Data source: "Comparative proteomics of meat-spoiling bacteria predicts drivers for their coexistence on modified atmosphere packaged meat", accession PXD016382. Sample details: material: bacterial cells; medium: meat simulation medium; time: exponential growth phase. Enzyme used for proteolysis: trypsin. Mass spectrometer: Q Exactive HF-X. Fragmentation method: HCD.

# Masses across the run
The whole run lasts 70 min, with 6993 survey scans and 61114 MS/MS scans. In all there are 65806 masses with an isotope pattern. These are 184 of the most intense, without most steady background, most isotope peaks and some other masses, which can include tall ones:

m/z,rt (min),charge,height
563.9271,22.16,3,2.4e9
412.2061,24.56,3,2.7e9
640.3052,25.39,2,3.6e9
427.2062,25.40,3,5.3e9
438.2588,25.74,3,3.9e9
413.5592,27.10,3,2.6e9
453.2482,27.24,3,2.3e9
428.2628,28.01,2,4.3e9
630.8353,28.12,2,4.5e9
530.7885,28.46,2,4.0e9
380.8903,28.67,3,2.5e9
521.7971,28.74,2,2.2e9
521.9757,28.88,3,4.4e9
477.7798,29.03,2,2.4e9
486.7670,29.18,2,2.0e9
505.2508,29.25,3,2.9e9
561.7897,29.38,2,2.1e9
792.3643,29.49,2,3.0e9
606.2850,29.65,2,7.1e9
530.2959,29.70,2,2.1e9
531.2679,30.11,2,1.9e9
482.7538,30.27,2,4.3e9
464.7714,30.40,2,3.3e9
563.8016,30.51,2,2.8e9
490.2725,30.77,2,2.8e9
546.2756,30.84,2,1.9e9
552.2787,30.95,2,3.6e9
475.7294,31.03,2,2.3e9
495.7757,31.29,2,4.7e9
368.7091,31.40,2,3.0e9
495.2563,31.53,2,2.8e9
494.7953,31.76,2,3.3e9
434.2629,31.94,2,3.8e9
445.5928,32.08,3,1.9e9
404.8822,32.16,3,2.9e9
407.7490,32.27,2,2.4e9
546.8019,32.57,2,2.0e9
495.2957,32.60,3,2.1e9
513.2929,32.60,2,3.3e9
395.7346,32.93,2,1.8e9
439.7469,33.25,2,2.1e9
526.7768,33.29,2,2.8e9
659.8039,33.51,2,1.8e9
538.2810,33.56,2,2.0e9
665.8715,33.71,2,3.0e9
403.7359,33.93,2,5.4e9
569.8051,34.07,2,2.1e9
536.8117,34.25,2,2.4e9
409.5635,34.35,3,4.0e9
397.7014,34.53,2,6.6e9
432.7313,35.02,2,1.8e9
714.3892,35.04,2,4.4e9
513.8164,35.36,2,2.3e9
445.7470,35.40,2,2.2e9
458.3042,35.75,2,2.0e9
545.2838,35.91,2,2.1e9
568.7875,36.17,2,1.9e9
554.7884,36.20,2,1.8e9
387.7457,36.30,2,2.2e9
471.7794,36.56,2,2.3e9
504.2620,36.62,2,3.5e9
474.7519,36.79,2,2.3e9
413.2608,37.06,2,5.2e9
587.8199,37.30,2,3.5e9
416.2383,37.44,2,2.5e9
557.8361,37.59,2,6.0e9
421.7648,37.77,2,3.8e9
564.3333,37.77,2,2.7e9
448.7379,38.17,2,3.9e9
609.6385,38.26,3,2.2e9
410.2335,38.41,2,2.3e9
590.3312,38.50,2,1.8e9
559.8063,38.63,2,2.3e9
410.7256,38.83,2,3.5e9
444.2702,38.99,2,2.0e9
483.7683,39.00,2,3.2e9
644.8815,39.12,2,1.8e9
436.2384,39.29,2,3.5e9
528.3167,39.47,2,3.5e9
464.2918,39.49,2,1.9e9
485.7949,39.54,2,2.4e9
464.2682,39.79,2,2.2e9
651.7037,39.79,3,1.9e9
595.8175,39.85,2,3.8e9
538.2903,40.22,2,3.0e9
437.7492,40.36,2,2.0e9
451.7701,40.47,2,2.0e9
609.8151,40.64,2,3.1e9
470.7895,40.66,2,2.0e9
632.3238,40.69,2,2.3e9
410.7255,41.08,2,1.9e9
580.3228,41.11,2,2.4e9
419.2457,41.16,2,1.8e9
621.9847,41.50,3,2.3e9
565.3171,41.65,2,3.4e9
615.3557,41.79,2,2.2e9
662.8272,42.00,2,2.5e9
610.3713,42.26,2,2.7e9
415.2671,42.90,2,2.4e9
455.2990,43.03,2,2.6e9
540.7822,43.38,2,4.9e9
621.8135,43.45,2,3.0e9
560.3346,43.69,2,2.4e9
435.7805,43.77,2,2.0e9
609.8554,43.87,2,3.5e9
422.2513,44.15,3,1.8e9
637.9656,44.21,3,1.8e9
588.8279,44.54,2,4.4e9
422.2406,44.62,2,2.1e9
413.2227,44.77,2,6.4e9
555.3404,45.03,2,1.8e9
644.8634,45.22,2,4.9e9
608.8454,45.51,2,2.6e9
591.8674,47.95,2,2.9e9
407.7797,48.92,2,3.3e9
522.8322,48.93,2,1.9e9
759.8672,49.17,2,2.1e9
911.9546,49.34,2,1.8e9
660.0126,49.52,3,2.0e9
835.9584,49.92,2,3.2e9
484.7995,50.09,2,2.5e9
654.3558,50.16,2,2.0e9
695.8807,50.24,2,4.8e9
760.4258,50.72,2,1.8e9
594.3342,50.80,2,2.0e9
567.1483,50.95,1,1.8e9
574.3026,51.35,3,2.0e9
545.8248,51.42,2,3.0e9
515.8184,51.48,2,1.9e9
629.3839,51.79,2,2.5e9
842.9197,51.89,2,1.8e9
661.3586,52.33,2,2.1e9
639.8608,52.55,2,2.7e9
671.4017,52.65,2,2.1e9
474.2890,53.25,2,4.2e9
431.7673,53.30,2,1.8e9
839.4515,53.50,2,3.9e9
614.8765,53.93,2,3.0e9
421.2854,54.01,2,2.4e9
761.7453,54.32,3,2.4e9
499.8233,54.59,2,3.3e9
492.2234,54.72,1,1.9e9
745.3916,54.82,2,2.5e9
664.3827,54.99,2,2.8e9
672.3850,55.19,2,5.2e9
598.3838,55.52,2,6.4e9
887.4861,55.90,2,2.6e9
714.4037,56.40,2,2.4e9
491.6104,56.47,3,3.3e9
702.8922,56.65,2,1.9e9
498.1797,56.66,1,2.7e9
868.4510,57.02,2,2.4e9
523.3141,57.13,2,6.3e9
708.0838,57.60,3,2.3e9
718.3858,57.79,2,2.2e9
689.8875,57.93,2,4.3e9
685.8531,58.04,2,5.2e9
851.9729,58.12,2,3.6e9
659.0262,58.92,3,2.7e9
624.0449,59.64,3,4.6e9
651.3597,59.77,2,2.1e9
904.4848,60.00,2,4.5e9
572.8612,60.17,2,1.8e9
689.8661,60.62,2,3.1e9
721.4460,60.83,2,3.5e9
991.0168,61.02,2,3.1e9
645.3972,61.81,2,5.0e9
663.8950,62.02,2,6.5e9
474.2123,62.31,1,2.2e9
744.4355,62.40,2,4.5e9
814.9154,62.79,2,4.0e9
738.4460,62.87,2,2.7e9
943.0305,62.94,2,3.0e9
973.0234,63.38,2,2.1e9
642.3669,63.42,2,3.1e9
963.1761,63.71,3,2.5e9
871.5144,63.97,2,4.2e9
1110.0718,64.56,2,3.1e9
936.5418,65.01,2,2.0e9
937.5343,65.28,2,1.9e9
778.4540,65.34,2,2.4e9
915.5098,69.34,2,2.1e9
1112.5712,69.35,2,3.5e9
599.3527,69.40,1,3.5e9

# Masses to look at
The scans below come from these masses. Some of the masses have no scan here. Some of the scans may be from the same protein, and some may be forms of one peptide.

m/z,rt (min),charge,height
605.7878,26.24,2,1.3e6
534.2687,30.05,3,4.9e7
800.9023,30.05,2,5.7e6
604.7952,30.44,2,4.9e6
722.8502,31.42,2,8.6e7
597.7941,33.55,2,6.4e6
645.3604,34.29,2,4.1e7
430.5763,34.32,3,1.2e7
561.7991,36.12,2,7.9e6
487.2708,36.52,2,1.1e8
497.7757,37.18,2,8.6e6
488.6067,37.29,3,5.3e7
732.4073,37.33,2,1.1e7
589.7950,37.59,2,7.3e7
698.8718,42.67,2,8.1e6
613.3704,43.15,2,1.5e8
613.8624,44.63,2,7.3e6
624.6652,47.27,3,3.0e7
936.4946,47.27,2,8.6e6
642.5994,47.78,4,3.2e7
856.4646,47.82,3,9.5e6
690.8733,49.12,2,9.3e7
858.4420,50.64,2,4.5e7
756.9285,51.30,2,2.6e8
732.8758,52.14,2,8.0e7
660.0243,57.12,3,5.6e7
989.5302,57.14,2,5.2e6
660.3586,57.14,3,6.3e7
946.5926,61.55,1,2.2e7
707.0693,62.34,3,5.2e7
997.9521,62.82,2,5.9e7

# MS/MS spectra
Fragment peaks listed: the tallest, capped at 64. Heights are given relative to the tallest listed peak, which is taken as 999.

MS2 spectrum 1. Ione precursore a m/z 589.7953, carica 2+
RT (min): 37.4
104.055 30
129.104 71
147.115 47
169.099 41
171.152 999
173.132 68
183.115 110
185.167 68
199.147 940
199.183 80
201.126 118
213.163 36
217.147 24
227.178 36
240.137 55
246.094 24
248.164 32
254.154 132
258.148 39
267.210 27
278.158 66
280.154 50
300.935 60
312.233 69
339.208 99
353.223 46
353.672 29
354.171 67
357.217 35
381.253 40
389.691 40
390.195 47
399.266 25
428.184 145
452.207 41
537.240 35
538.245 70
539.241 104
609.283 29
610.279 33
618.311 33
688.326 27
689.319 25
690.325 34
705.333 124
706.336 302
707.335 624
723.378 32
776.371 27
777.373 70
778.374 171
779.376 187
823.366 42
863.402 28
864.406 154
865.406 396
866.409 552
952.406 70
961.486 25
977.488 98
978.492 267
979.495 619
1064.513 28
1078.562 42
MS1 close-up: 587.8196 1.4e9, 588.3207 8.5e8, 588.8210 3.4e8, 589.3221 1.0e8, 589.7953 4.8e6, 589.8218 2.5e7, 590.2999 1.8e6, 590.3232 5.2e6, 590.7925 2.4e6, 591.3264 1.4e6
Ions assigned:
618.31	y5
104.06	M immonium
246.09	b2
Proposed peptides:
1. MNTTINMTPR, weak, 45%
2. other, weak, 55%

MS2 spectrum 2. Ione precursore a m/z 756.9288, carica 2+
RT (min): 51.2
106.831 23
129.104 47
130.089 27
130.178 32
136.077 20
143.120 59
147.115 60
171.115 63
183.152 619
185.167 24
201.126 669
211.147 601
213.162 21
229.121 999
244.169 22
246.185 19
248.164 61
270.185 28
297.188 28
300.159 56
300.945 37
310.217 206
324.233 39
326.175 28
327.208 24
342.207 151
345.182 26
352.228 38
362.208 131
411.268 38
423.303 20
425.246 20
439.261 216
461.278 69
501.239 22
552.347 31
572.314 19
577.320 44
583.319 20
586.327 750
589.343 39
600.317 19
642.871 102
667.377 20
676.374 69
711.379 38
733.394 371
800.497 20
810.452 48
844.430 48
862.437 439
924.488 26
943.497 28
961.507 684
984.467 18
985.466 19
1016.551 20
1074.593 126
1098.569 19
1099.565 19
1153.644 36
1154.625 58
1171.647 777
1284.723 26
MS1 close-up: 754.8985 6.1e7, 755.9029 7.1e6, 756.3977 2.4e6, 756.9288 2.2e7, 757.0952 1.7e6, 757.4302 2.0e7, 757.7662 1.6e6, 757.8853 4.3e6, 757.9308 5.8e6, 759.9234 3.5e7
Ions assigned:
229.12	b2
1171.65	y11
586.33	y11++
961.51	y9
201.13	a2
183.15	internal-LP-CO
211.15	internal-LP
862.44	y8
733.39	y7
439.26	b4
310.22	internal-PIV
342.21	b3
362.21	y3
1074.59	y10
642.87	y12++
461.28	y4
676.37	y6
248.16	y2
147.12	y1
1154.63	y11-NH3
844.43	y8-H2O
129.10	y1-H2O
577.32	y11-H2O++
589.34	y5
324.23	internal-ILP
411.27	a4
1153.64	y11-H2O
552.35	b5
943.50	y9-H2O
130.09	y1-NH3
1284.72	y12
345.18	y3-NH3
185.17	internal-IV-CO
213.16	internal-IV
423.30	internal-LPIV
583.32	internal-PIVEGS
572.31	y5-NH3
Proposed peptides:
1. DILPIVEGSQVNTK, very strong, 99%

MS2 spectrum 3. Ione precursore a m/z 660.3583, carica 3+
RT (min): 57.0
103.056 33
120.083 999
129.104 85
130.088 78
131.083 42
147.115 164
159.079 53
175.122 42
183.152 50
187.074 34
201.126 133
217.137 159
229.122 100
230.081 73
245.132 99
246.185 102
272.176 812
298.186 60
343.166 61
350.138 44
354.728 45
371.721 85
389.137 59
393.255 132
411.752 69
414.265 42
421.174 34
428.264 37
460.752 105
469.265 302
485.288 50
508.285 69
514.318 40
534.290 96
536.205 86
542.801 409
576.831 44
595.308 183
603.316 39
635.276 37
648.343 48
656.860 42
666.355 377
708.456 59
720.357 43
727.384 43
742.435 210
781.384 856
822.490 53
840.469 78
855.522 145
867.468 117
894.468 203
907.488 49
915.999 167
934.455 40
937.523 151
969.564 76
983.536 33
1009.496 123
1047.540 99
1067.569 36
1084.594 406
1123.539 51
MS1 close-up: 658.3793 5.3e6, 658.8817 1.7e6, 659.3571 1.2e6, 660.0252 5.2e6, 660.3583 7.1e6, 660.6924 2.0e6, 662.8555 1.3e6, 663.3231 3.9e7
Ions assigned:
120.08	F immonium
781.38	y7
542.80	b9++
1084.59	b9
666.36	y6
742.44	b6
894.47	y8
916.00	y16++
147.12	y1
217.14	a2
855.52	b7
201.13	internal-VE-CO
393.26	y3
1009.50	y9
867.47	y15++
246.19	y2
229.12	internal-VE
245.13	b2
534.29	b9-NH3++
129.10	y1-H2O
371.72	b6++
130.09	y1-NH3
969.56	b8
230.08	internal-ND
508.29	y4
343.17	internal-LND
389.14	internal-DASD
159.08	internal-AS
1123.54	y10
485.29	b8++
907.49	y16-NH3++
648.34	y6-H2O
350.14	internal-SDF
727.38	b13-NH3++
656.86	b11++
131.08	internal-AS-CO
514.32	b4
428.26	b7++
1067.57	b9-NH3
187.07	internal-DA
Proposed peptides:
1. FPIRVELNDLDASDFVK via the M+1 peak, strong, 90%

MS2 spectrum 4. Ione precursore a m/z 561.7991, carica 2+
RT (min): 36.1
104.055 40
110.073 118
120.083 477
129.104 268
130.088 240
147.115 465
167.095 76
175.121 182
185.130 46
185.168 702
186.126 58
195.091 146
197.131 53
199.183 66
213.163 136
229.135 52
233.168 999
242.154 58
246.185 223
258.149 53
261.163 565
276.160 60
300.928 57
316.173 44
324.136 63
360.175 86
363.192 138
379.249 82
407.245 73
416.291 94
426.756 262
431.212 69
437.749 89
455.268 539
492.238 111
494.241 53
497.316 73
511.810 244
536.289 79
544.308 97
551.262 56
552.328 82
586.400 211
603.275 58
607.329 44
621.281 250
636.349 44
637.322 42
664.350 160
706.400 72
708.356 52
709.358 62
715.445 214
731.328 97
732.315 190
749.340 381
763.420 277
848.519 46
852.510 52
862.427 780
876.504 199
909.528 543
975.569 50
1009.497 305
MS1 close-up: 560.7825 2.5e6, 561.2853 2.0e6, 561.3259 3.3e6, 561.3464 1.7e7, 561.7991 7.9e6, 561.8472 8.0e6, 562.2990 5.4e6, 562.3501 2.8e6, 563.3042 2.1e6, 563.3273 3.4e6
Ions assigned:
233.17	a2
862.43	y7
261.16	b2
120.08	F immonium
147.12	y1
749.34	y6
1009.50	y8
129.10	y1-H2O
621.28	y5
130.09	y1-NH3
732.32	y6-NH3
363.19	y3
492.24	y4
731.33	y6-H2O
276.16	y2
603.28	y5-H2O
242.15	internal-IQ
258.15	y2-H2O
Proposed peptides:
1. IFIQEESEK, strong, 90%
Further peaks fit a co-eluting peptide: VIGHEGIGIVK (2+, m/z 561.35): b2 213.16, y2 246.19, b4 407.25, y4 416.29, b5 536.29, y6 586.40, b7 706.40, y7 715.45, b8 763.42, y8 852.51, b9 876.50, y9 909.53, b10 975.57

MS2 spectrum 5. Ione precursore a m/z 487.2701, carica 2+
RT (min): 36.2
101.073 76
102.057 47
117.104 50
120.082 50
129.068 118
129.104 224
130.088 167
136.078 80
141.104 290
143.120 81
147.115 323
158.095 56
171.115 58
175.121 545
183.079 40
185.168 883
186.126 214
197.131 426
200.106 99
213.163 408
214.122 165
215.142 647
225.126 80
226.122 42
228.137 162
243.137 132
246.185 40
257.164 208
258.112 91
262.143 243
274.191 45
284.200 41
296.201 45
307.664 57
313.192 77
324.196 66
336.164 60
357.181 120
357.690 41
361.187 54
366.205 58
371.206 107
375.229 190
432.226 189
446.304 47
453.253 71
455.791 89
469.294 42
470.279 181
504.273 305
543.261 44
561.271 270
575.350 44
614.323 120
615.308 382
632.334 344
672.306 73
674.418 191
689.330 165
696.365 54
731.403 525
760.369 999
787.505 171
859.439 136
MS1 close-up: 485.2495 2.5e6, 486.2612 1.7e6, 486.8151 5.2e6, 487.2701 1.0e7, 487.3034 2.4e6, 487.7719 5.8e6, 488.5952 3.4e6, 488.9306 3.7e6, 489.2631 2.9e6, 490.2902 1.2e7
Ions assigned:
215.14	a2
731.40	y6
615.31	y5-NH3
632.33	y5
147.12	y1
504.27	y4
262.14	y2
129.10	y1-H2O
375.23	y3
130.09	y1-NH3
243.14	b2
614.32	y5-H2O
357.18	internal-VQE
225.13	b2-H2O
101.07	Q immonium
324.20	b3-H2O
366.21	y6++
307.66	y5-H2O++
102.06	a1
357.69	y6-NH3++
Proposed peptides:
1. EIVQELDK, very strong, 99%

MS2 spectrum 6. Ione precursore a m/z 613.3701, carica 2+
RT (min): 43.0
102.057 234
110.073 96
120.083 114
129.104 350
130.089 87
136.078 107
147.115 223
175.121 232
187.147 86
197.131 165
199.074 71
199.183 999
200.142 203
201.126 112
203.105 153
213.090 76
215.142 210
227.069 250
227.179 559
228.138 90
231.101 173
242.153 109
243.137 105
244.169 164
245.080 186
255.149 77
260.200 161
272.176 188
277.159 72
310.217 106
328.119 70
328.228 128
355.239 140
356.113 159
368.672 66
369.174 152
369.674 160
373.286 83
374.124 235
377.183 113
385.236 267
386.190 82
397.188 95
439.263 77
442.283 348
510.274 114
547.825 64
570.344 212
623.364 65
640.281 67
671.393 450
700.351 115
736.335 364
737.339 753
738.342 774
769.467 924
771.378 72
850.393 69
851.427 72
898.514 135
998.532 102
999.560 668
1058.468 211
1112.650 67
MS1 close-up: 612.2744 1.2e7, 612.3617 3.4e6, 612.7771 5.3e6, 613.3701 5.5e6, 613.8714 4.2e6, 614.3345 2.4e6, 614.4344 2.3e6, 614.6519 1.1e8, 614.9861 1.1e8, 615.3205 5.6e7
Ions assigned:
199.18	a2
769.47	y7
999.56	y9
227.18	b2
129.10	y1-H2O
385.24	y7++
102.06	E immonium
147.12	y1
260.20	y2
898.51	y8
328.23	b3
510.27	internal-PNNAL
310.22	b3-H2O
397.19	internal-PNNA
130.09	y1-NH3
373.29	y3
439.26	b4-H2O
1112.65	y10
623.36	internal-PNNALI
547.83	y10-H2O++
Proposed peptides:
1. ILTEPNNALIK, very strong, 99%

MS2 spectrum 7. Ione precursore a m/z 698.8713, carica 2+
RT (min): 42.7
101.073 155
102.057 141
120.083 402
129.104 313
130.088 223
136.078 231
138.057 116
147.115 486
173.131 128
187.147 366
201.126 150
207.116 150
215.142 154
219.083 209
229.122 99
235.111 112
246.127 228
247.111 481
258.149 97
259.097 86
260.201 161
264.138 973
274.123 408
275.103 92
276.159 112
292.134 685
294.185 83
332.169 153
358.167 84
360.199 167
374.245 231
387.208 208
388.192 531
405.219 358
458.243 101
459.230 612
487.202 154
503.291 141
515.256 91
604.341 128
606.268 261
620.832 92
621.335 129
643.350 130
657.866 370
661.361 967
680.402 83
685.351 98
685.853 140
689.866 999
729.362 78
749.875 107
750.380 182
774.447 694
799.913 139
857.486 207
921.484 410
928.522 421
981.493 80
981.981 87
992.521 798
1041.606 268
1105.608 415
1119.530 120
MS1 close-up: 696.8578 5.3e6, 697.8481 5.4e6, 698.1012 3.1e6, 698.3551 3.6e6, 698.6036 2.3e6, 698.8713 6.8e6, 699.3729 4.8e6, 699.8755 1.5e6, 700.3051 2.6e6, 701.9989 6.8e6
Ions assigned:
689.87	prec-H2O++
264.14	a2
661.36	y6
992.52	y9
774.45	y7
292.13	b2
459.23	b4-NH3
388.19	b3-NH3
147.12	y1
928.52	y9-CH4SO
1105.61	y10
921.48	y8
274.12	b2-H2O
405.22	b3
129.10	y1-H2O
1041.61	y10-CH4SO
606.27	b5-NH3
136.08	Y immonium
374.25	y3
130.09	y1-NH3
219.08	internal-AM(+15.99)
387.21	b3-H2O
857.49	y8-CH4SO
260.20	y2
101.07	a1
332.17	internal-IAM(+15.99)
102.06	E immonium
503.29	y4
643.35	y6-H2O
604.34	y5
1119.53	b10-H2O
458.24	b4-H2O
275.10	b2-NH3
Proposed peptides:
1. QYIAM(+15.99)LGTENIK, very strong, 99%

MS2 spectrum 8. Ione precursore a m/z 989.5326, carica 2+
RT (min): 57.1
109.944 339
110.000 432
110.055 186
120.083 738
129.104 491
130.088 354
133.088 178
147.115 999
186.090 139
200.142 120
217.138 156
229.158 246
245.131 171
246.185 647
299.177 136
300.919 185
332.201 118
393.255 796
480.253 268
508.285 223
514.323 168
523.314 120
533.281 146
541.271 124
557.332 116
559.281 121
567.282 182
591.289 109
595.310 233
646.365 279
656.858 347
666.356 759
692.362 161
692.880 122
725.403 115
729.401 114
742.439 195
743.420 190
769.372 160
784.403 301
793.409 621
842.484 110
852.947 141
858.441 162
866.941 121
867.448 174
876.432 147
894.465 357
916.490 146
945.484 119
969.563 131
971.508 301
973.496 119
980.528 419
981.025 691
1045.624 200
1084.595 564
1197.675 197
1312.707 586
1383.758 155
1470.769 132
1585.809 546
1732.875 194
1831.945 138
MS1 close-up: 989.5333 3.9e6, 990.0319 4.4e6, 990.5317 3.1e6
Ions assigned:
147.12	y1
393.26	y3
666.36	y6
120.08	F immonium
981.03	prec-NH3++
246.19	y2
793.41	b14++
1312.71	b11
1084.60	b9
1585.81	b14
129.10	y1-H2O
980.53	prec-H2O++
894.47	y8
130.09	y1-NH3
656.86	b11++
784.40	b14-H2O++
229.16	y2-NH3
595.31	y5
508.29	y4
1197.68	b10
742.44	b6
1732.88	b15
867.45	b15++ 13C
245.13	b2
514.32	b4
858.44	b15-NH3++
217.14	a2
1383.76	b12
916.49	b16++
1831.95	b16
1470.77	b13
969.56	b8
866.94	b15++
725.40	b6-NH3
Proposed peptides:
1. FPIRVELNDLDASDFVK, very strong, 99%

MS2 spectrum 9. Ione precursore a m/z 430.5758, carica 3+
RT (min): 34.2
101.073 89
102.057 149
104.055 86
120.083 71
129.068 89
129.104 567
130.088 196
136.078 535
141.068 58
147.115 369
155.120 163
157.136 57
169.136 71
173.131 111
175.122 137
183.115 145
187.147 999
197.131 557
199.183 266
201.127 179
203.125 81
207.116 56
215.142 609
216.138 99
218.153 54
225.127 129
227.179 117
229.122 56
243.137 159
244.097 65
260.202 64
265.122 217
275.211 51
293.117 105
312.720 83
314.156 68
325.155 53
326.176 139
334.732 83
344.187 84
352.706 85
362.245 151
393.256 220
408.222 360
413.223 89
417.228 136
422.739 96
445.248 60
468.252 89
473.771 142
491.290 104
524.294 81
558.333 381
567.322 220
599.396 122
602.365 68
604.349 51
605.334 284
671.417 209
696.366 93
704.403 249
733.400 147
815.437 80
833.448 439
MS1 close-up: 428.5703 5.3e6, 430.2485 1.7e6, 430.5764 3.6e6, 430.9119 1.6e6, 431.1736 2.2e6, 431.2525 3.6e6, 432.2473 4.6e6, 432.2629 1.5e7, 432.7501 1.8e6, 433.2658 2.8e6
Ions assigned:
215.14	a2
129.10	y1-H2O
833.45	y7
147.12	y1
408.22	y7-H2O++
605.33	y5
704.40	y6
130.09	y1-NH3
243.14	b2
362.25	y3
102.06	a1
473.77	y8++
326.18	b3-H2O
417.23	y7++
225.13	b2-H2O
491.29	y4
352.71	y6++
344.19	b3
524.29	y9++
815.44	y7-H2O
275.21	y2
Proposed peptides:
1. ELTIEVNESKK, very strong, 99%

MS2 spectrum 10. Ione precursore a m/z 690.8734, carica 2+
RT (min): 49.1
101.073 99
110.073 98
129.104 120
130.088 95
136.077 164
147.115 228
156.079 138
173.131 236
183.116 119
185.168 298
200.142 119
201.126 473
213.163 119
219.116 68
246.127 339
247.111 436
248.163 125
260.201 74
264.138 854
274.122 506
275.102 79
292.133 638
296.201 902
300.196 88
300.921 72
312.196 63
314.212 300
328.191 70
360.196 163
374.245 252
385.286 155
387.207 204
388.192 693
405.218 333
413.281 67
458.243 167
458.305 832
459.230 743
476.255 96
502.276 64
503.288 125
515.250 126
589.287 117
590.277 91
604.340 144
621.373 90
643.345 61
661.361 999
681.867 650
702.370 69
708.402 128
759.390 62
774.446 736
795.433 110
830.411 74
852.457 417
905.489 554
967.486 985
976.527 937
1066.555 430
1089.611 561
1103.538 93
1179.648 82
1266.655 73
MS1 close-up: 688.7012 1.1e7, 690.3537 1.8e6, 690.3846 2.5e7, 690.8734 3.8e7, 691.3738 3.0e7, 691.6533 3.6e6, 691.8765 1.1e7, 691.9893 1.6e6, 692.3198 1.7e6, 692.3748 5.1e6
Relative to scan 7, the neutral mass is about 16.00 Da lighter. Recurring here: that scan's b3, y1, y2, y3, y4, y5, y6 and y7. Moved by the same mass: that scan's y8 to 905.49, y9 to 976.53, y10 to 1089.61.
Ions assigned:
661.36	y6
976.53	y9
264.14	a2
459.23	b4-NH3
774.45	y7
388.19	b3-NH3
681.87	prec-H2O++
292.13	b2
1089.61	y10
905.49	y8
274.12	b2-H2O
405.22	b3
374.25	y3
147.12	y1
387.21	b3-H2O
458.24	b4-H2O
136.08	Y immonium
604.34	y5
503.29	y4
129.10	y1-H2O
589.29	b5-H2O
101.07	a1
476.26	b4
130.09	y1-NH3
1103.54	b10-H2O
590.28	b5-NH3
260.20	y2
702.37	b6-H2O
759.39	b7-H2O
643.35	y6-H2O
Proposed peptides:
1. QYIAMLGTENIK, very strong, 99%
Further peaks fit a co-eluting peptide: LSLVDGSSYPLTK (2+, m/z 690.38): b2 201.13, y2 248.16, b3 314.21, b4 413.28, y4 458.31, y5 621.37, y6 708.40, y7 795.43, y8 852.46, y9 967.49, y10 1066.56, y11 1179.65

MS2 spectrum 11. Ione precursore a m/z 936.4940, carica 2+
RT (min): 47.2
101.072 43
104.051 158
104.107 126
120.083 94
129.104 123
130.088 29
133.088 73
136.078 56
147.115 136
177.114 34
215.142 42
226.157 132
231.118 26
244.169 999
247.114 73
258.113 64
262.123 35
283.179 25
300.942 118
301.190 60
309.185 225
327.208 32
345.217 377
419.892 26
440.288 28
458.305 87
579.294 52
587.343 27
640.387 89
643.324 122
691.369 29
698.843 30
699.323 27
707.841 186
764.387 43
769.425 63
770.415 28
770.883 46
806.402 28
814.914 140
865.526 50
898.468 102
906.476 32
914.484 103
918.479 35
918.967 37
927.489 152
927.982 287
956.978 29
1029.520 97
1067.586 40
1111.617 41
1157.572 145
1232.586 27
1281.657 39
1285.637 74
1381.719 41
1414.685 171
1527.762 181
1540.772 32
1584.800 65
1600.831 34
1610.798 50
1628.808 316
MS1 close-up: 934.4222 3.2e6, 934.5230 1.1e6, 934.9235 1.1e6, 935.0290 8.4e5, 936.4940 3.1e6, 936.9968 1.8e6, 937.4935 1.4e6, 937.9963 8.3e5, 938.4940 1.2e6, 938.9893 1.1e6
Ions assigned:
244.17	y2
345.22	y3
1628.81	b13
927.98	prec-NH3++
707.84	b11++
1527.76	b12
1414.69	b11
104.05	M immonium
927.49	prec-H2O++
1157.57	b9
814.91	b13++
147.12	y1
226.16	y2-H2O
129.10	y1-H2O
643.32	b10++
898.47	b7
1029.52	b8
640.39	b5
458.31	y4
1285.64	b10
1584.80	y13-H2O
258.11	internal-QE
769.43	b6
579.29	b9++
1610.80	b13-H2O
764.39	b12++
101.07	Q immonium
215.14	internal-IT
327.21	y3-H2O
698.84	b11-H2O++
130.09	y1-NH3
806.40	b13-NH3++
440.29	y4-H2O
699.32	b11-NH3++
587.34	y5
1232.59	y10
Proposed peptides:
1. RLQLEEEMQQEITPK, very strong, 99%

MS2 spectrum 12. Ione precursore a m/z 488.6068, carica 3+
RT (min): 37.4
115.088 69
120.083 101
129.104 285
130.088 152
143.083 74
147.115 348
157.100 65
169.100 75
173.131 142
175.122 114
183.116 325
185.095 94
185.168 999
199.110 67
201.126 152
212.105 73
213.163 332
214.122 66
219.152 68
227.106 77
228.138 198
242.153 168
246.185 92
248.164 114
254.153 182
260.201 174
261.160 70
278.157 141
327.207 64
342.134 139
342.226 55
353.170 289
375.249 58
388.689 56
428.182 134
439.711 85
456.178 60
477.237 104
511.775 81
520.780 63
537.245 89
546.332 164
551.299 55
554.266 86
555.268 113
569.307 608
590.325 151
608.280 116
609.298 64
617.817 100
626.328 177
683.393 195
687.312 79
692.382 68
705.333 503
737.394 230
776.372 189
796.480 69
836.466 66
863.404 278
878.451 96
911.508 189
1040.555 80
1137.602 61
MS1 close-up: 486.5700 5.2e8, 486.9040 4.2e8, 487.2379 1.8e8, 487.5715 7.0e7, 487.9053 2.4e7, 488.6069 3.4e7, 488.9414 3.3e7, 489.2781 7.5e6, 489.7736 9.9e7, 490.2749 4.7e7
Ions assigned:
185.17	a2
569.31	y10++
147.12	y1
213.16	b2
129.10	y1-H2O
683.39	y6
911.51	y8
626.33	y11++
260.20	y2
546.33	y5
130.09	y1-NH3
342.13	internal-PED
617.82	y11-NH3++
511.78	y9-H2O++
1040.56	y9
796.48	y7
327.21	b3
520.78	y9++
1137.60	y10
456.18	internal-NPED
Proposed peptides:
1. LVNPEDIHSQAIK, very strong, 99%

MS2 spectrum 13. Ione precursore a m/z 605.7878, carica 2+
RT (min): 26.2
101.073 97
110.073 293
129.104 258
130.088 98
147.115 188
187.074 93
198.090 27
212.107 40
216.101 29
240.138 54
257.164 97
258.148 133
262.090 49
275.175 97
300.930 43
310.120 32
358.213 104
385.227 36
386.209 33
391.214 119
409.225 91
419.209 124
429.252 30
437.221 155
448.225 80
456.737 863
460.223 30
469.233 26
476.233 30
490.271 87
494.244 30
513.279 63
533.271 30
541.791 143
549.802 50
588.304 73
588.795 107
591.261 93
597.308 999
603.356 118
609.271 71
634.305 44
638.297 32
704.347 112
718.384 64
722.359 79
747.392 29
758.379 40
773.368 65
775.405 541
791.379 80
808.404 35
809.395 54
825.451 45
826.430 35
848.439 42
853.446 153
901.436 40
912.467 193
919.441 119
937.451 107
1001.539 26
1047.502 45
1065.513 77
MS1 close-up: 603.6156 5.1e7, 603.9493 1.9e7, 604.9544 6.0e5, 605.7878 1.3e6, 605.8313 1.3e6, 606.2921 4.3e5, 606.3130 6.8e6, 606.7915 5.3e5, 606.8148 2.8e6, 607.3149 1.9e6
Ions assigned:
262.09	b2
634.31	y5
848.44	y7
747.39	y6
Proposed peptides:
1. M(+15.99)NTTINM(+15.99)TPR, strong, 90%

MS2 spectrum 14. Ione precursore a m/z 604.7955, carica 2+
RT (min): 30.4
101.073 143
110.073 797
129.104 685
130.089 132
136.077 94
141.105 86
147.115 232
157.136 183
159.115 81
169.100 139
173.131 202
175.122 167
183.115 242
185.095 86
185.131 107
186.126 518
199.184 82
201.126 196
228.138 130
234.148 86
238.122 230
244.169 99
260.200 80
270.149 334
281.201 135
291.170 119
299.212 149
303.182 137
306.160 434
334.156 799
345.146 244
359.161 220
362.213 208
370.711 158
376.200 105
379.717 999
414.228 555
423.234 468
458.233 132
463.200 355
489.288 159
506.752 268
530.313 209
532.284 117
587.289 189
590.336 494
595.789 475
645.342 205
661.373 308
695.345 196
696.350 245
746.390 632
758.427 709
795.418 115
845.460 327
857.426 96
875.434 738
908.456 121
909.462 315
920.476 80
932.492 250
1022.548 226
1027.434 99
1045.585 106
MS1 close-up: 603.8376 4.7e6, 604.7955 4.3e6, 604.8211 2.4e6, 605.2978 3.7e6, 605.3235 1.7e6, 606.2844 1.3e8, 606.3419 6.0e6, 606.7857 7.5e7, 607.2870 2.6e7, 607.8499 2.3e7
Ions assigned:
334.16	b3
110.07	H immonium
875.43	y8
746.39	y7
595.79	prec-H2O++
306.16	a3
463.20	b4
506.75	y9++
530.31	y5
645.34	y6
175.12	y1
169.10	a2
303.18	y3
857.43	y8-H2O
Proposed peptides:
1. VN(-17.03)HETDNIGAR, moderate, 75%
2. other, very weak, 25%

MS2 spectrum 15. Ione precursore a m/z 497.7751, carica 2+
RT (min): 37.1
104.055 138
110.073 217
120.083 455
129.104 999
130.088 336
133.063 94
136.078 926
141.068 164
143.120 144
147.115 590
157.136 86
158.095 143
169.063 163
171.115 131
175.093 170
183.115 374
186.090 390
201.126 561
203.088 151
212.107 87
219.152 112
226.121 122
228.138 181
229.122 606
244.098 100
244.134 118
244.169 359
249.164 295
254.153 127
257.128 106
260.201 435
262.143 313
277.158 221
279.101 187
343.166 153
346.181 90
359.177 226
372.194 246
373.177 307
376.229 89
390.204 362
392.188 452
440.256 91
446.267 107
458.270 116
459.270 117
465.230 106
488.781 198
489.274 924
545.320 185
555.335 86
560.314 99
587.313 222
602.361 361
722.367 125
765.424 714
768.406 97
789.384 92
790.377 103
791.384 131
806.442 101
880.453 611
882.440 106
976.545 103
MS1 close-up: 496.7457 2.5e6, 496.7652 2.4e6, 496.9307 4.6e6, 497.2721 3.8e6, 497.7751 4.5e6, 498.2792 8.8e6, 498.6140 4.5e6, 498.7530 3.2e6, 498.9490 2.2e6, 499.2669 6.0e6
Ions assigned:
129.10	y1-H2O
136.08	Y immonium
489.27	y4
765.42	y6
880.45	y7
229.12	b2
147.12	y1
201.13	a2
392.19	b3
390.20	y3
602.36	y5
130.09	y1-NH3
262.14	y2
373.18	y3-NH3
249.16	internal-YI-CO
372.19	y3-H2O
277.16	internal-YI
279.10	internal-DY
228.14	internal-VQ
343.17	internal-VQD
244.13	y2-H2O
244.10	internal-QD
376.23	internal-YIV
Proposed peptides:
1. IDYIVQDK via the M+1 peak, very strong, 99%

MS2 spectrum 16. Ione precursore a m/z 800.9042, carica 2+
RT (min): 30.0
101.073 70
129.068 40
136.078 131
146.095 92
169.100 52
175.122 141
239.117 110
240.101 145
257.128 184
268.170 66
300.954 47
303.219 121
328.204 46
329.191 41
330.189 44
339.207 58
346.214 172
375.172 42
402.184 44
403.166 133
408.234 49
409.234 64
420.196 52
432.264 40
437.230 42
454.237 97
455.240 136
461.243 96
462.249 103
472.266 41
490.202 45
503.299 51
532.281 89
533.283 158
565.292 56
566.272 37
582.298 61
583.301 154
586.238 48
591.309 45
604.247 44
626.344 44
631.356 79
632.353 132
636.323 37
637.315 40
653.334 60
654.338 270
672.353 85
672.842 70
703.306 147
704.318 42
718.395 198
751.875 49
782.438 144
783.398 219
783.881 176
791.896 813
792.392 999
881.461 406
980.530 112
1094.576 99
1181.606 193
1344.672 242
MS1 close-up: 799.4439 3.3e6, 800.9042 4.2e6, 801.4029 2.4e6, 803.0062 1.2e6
Ions assigned:
792.39	prec-NH3++
791.90	prec-H2O++
881.46	y7
1344.67	y11
718.40	y6
1181.61	y10
257.13	b2
240.10	b2-NH3
175.12	y1
403.17	b3-NH3
136.08	Y immonium
303.22	y2
980.53	y8
239.12	b2-H2O
1094.58	y9
631.36	y5
672.84	y11++
101.07	a1
582.30	y10-H2O++
420.20	b3
503.30	y4
591.31	y10++
490.20	b4-NH3
402.18	b3-H2O
604.25	b5-NH3
432.26	y3
Proposed peptides:
1. QQYSNVYSQAEKR, very strong, 99%

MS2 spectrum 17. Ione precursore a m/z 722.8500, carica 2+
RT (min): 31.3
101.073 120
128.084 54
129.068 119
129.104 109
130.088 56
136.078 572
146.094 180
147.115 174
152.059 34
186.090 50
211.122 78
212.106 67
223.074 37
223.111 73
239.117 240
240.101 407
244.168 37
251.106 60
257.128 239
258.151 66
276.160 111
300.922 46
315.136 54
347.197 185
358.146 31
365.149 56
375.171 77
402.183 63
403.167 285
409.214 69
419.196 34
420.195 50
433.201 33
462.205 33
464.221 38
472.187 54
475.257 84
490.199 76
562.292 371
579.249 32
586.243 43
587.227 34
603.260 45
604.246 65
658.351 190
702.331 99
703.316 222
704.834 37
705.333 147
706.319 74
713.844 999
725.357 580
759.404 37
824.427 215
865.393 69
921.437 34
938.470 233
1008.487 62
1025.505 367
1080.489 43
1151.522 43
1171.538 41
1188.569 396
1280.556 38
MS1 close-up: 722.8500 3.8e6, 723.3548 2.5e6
Relative to scan 16, this peptide measures about 156.11 Da lighter. Recurring here: that scan's b2 and b3. Shifted by that mass: scan 16's y2 to 147.12 (y1 here), y3 to 276.16 (y2 here), y4 to 347.20 (y3 here), y5 to 475.26 (y4 here), y6 to 562.29 (y5 here).
Ions assigned:
713.84	prec-H2O++
725.36	y6
136.08	Y immonium
240.10	b2-NH3
1188.57	y10
562.29	y5
1025.51	y9
403.17	b3-NH3
239.12	b2-H2O
257.13	b2
938.47	y8
703.32	b6-NH3
824.43	y7
347.20	y3
147.12	y1
101.07	a1
276.16	y2
129.10	y1-H2O
702.33	b6-H2O
475.26	y4
490.20	b4-NH3
223.11	internal-YS-CO
865.39	b7-H2O
258.15	y2-H2O
604.25	b5-NH3
402.18	b3-H2O
1008.49	y9-NH3
251.11	internal-YS
130.09	y1-NH3
365.15	internal-YSN
420.20	b3
603.26	b5-H2O
1080.49	b9-H2O
1151.52	b10-H2O
1171.54	y10-NH3
464.22	internal-YSNV
921.44	y8-NH3
Proposed peptides:
1. QQYSNVYSQAEK, very strong, 99%

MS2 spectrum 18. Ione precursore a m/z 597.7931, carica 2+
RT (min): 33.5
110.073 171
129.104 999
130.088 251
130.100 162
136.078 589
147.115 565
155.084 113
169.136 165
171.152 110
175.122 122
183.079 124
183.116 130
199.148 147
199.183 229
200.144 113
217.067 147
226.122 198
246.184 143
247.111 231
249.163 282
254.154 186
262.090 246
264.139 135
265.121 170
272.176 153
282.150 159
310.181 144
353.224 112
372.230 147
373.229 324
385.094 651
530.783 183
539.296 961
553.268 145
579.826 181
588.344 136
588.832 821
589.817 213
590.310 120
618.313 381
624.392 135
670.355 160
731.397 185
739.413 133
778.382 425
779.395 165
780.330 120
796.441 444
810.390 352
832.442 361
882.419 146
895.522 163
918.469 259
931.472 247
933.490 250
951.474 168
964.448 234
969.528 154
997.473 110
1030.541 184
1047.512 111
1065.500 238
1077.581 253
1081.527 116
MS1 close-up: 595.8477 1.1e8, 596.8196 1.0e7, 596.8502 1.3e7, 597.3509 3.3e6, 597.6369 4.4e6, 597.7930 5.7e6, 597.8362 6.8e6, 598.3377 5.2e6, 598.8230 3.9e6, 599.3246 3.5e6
Against scan 13, the neutral mass is about 15.99 Da lighter. The peaks in common include that scan's b2. Shifted by that mass: that scan's y5 to 618.31, y6 to 731.40, y7 to 832.44.
Ions assigned:
618.31	y5
832.44	y7
373.23	y3
933.49	y8
262.09	b2
731.40	y6
272.18	y2
175.12	y1
Proposed peptides:
1. M(+15.99)NTTINMTPR, strong, 90%

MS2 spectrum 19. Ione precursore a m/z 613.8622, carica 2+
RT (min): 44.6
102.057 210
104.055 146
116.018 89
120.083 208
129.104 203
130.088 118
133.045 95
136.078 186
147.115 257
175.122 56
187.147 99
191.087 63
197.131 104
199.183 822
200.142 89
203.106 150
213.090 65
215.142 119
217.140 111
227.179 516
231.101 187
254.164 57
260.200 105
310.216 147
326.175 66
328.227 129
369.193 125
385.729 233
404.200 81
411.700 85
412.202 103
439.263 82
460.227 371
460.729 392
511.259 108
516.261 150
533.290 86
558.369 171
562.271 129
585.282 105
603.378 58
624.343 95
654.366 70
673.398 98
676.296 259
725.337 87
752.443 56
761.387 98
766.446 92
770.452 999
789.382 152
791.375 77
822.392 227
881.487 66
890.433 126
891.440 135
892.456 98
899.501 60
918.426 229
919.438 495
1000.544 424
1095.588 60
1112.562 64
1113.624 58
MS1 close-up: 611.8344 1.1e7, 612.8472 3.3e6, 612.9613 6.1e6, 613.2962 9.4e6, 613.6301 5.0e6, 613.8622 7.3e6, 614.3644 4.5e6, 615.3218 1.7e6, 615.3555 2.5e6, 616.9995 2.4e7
Against scan 6, the neutral mass is about 0.98 Da heavier. The peaks in common include that scan's b2, b3, y1 and y2. Shifted by that mass, divided by the ion's charge: that scan's y7 to 770.45, y7++ to 385.73, y8 to 899.50, y9 to 1000.54, y10 to 1113.62.
Ions assigned:
770.45	y7
199.18	a2
227.18	b2
1000.54	y9
147.12	y1
385.73	y7++
102.06	E immonium
129.10	y1-H2O
558.37	y5
310.22	b3-H2O
328.23	b3
130.09	y1-NH3
511.26	internal-PN(+0.98)NAL
260.20	y2
673.40	y6
624.34	internal-PN(+0.98)NALI
439.26	b4-H2O
881.49	y8-H2O
899.50	y8
1113.62	y10
Proposed peptides:
1. ILTEPN(+0.98)NALIK, strong, 95%

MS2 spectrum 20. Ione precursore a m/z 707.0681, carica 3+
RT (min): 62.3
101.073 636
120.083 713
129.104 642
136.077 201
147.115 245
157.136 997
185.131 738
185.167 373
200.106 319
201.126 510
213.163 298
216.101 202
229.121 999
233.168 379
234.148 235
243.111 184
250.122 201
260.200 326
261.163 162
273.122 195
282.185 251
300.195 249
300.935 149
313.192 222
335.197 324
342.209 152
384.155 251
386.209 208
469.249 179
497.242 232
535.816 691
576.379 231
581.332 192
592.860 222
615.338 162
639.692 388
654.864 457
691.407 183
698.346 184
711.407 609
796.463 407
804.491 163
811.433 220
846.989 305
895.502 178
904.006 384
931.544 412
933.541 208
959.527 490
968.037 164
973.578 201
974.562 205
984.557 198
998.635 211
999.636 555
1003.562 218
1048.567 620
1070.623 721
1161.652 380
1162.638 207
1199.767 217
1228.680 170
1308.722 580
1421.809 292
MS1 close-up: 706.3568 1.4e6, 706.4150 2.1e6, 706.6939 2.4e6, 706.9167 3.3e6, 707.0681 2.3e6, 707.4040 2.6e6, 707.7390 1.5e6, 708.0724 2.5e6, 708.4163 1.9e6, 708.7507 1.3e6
Ions assigned:
229.12	internal-ID
157.14	a2
185.13	b2
120.08	F immonium
129.10	y1-H2O
101.07	Q immonium
1048.57	y9
711.41	y12++
1308.72	y11
201.13	internal-ID-CO
959.53	y17-NH3++
654.86	y11++
796.46	y14++
904.01	y16++
1161.65	y10
233.17	internal-IF-CO
335.20	y3
200.11	internal-AQ
846.99	y15++
1421.81	y12
147.12	y1
234.15	y2
576.38	y5
313.19	b3
1003.56	y18++
933.54	y8
386.21	internal-NTGI
216.10	internal-NT
273.12	internal-NTG
581.33	y10++
243.11	internal-QN
691.41	y6
895.50	y16-NH3++
968.04	y17++
804.49	y7
261.16	internal-IF
Proposed peptides:
1. LAQNTGIIFIDEIDKITSK, very strong, 99%

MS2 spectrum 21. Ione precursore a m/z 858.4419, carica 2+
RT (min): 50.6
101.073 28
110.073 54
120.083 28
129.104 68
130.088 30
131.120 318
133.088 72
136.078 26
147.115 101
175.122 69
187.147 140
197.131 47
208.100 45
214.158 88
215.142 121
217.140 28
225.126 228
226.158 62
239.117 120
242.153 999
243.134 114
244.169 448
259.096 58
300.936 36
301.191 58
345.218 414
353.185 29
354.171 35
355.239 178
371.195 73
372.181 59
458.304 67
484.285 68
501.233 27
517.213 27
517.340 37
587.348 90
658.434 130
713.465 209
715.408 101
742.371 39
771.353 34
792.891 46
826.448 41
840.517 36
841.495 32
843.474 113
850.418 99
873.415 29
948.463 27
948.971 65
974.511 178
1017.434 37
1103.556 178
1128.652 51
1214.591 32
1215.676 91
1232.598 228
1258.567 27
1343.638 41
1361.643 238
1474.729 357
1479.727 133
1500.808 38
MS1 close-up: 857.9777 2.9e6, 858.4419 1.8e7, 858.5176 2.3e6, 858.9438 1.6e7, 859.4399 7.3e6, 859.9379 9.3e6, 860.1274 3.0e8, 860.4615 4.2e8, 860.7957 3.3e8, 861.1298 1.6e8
Relative to scan 11, this peptide measures about 156.10 Da lighter. Shared peaks include scan 11's y1, y2, y3, y4, y5 and y10. Shifted by that mass: that scan's b5 to 484.29 (b4 here), b7 to 742.37 (b6 here), b8 to 873.42 (b7 here).
Ions assigned:
242.15	b2
244.17	y2
345.22	y3
1474.73	y12
1361.64	y11
225.13	b2-NH3
1232.60	y10
1103.56	y9
974.51	y8
355.24	b3
187.15	internal-IT-CO
215.14	internal-IT
843.47	y7
715.41	y6
147.12	y1
587.35	y5
214.16	a2
371.20	internal-QLE
484.29	b4
129.10	y1-H2O
458.30	y4
226.16	y2-H2O
372.18	internal-LEE
259.10	internal-EE
197.13	internal-IT-H2O
792.89	y13-H2O++
826.45	y7-NH3
1343.64	y11-H2O
742.37	b6
354.17	internal-LEE-H2O
1214.59	y10-H2O
130.09	y1-NH3
873.42	b7
353.19	internal-QLE-H2O
101.07	Q immonium
517.21	internal-EMQQ
Proposed peptides:
1. LQLEEEMQQEITPK, very strong, 99%

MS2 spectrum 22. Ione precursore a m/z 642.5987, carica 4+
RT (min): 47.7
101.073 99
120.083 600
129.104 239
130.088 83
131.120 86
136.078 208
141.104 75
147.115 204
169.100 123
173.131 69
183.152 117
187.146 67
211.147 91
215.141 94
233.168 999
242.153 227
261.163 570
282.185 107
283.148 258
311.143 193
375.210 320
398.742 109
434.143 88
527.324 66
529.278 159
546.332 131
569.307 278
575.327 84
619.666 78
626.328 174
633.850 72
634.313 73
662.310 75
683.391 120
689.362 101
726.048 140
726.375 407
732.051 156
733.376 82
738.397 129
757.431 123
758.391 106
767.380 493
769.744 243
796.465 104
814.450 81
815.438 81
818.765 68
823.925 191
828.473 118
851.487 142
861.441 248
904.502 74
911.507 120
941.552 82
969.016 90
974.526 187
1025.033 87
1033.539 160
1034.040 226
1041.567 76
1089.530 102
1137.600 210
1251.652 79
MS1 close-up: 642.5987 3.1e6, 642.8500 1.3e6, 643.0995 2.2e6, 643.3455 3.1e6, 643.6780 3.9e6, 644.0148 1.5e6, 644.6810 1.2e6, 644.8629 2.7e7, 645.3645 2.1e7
Compared with scan 12, the neutral mass is about 1103.57 Da heavier. The peaks in common include scan 12's y1, y5, y6, y8, y10, y10++ and y11++.
Ions assigned:
233.17	a2
120.08	F immonium
261.16	b2
569.31	y10++
769.74	y20+++
129.10	y1-H2O
242.15	internal-IQ
1034.04	y18++ 13C
1137.60	y10
147.12	y1
626.33	y11++
1033.54	y18++
732.05	y19+++
546.33	y5
683.39	y6
911.51	y8
398.74	y7++
689.36	y18+++
101.07	Q immonium
969.02	y17++
1025.03	y18-NH3++
130.09	y1-NH3
1251.65	y11
904.50	y16++
818.77	y21+++
Proposed peptides:
1. IFIQEESEKLVNPEDIHSQAIK, very strong, 99%

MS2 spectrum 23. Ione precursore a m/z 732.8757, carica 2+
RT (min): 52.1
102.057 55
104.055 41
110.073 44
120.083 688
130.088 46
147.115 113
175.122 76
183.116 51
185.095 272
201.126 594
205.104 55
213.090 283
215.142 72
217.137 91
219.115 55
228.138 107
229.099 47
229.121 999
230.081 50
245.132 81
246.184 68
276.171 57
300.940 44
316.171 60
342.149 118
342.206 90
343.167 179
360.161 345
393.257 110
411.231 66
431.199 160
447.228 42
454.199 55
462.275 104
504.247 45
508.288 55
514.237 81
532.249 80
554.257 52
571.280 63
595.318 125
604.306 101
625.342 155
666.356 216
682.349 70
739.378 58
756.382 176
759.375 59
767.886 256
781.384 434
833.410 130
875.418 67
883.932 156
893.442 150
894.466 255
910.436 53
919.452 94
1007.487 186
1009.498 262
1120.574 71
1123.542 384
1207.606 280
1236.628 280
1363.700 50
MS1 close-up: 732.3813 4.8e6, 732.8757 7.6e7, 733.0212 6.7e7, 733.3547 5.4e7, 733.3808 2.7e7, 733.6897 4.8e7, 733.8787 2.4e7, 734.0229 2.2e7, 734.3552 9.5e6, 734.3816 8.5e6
Compared with scan 8, this peptide measures about 513.31 Da lighter. The peaks in common include that scan's y1, y2, y3, y4, y5, y6 and y8. Moved by the same mass: that scan's b6 to 229.12 (b2 here), b9 to 571.28 (b5 here).
Ions assigned:
229.12	b2
120.08	F immonium
201.13	a2
781.38	y7
1123.54	y10
1236.63	y11
1009.50	y9
894.47	y8
666.36	y6
343.17	internal-LND
595.32	y5
147.12	y1
393.26	y3
228.14	internal-LN
342.21	b3
246.18	y2
571.28	b5
102.06	E immonium
508.29	y4
554.26	b5-NH3
230.08	internal-ND
130.09	y1-NH3
Proposed peptides:
1. VELNDLDASDFVK, very strong, 99%
Further peaks fit a co-eluting peptide: DPFATMGNGVSLNHMYSVTR (3+, m/z 733.02): y1 175.12, b2 213.09, y2 276.17, b3 360.16, b4 431.20, y4 462.28, b5 532.25, y5 625.34, y6 756.38, y7 893.44, y8 1007.49, y9 1120.57, y10 1207.61, y12 1363.70

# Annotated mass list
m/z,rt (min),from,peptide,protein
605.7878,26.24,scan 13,M(+15.99)NTTINM(+15.99)TPR,hslU
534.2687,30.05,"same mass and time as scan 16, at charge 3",QQYSNVYSQAEKR,hslU
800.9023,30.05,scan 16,QQYSNVYSQAEKR,hslU
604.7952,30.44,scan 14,VN(-17.03)HETDNIGAR (uncertain),"hslU, if the peptide is right"
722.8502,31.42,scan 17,QQYSNVYSQAEK,hslU
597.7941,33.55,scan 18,M(+15.99)NTTINMTPR,hslU
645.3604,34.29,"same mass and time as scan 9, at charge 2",ELTIEVNESKK,hslU
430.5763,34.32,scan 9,ELTIEVNESKK,hslU
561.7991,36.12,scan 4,IFIQEESEK,hslU
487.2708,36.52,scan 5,EIVQELDK,hslU
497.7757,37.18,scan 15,IDYIVQDK via the M+1 peak,hslU
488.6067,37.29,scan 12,LVNPEDIHSQAIK,hslU
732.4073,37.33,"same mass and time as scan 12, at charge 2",LVNPEDIHSQAIK,hslU
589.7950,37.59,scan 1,MNTTINMTPR (only a guess),"hslU, if the peptide is right"
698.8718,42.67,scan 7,QYIAM(+15.99)LGTENIK,hslU
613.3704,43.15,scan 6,ILTEPNNALIK,hslU
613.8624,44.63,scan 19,ILTEPN(+0.98)NALIK,hslU
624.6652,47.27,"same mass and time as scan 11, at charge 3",RLQLEEEMQQEITPK,hslU
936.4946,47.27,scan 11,RLQLEEEMQQEITPK,hslU
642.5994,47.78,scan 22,IFIQEESEKLVNPEDIHSQAIK,hslU
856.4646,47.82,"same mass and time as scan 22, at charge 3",IFIQEESEKLVNPEDIHSQAIK,hslU
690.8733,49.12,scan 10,QYIAMLGTENIK,hslU
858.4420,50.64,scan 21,LQLEEEMQQEITPK,hslU
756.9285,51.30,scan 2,DILPIVEGSQVNTK,hslU
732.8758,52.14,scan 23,VELNDLDASDFVK,hslU
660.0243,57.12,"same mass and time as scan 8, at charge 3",FPIRVELNDLDASDFVK,hslU
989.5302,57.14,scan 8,FPIRVELNDLDASDFVK,hslU
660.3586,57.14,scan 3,FPIRVELNDLDASDFVK via the M+1 peak,hslU
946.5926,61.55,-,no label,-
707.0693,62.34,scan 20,LAQNTGIIFIDEIDKITSK,hslU
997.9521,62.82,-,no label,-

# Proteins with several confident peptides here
- Scans 2, 3, 4, 5, 6, 7, 8, 9, 10, 11, 12, 13, 15, 16, 17, 18, 19, 20, 21, 22 and 23: 17 peptides of ATP-dependent protease ATPase subunit HslU (hslU, A0AAW8RD43). These scans cover residues 1-18, 40-54, 117-129, 202-212, 254-294, 309-322, 355-394 and 458-465 of its 472 residues. Scans 1 and 14 may belong here too.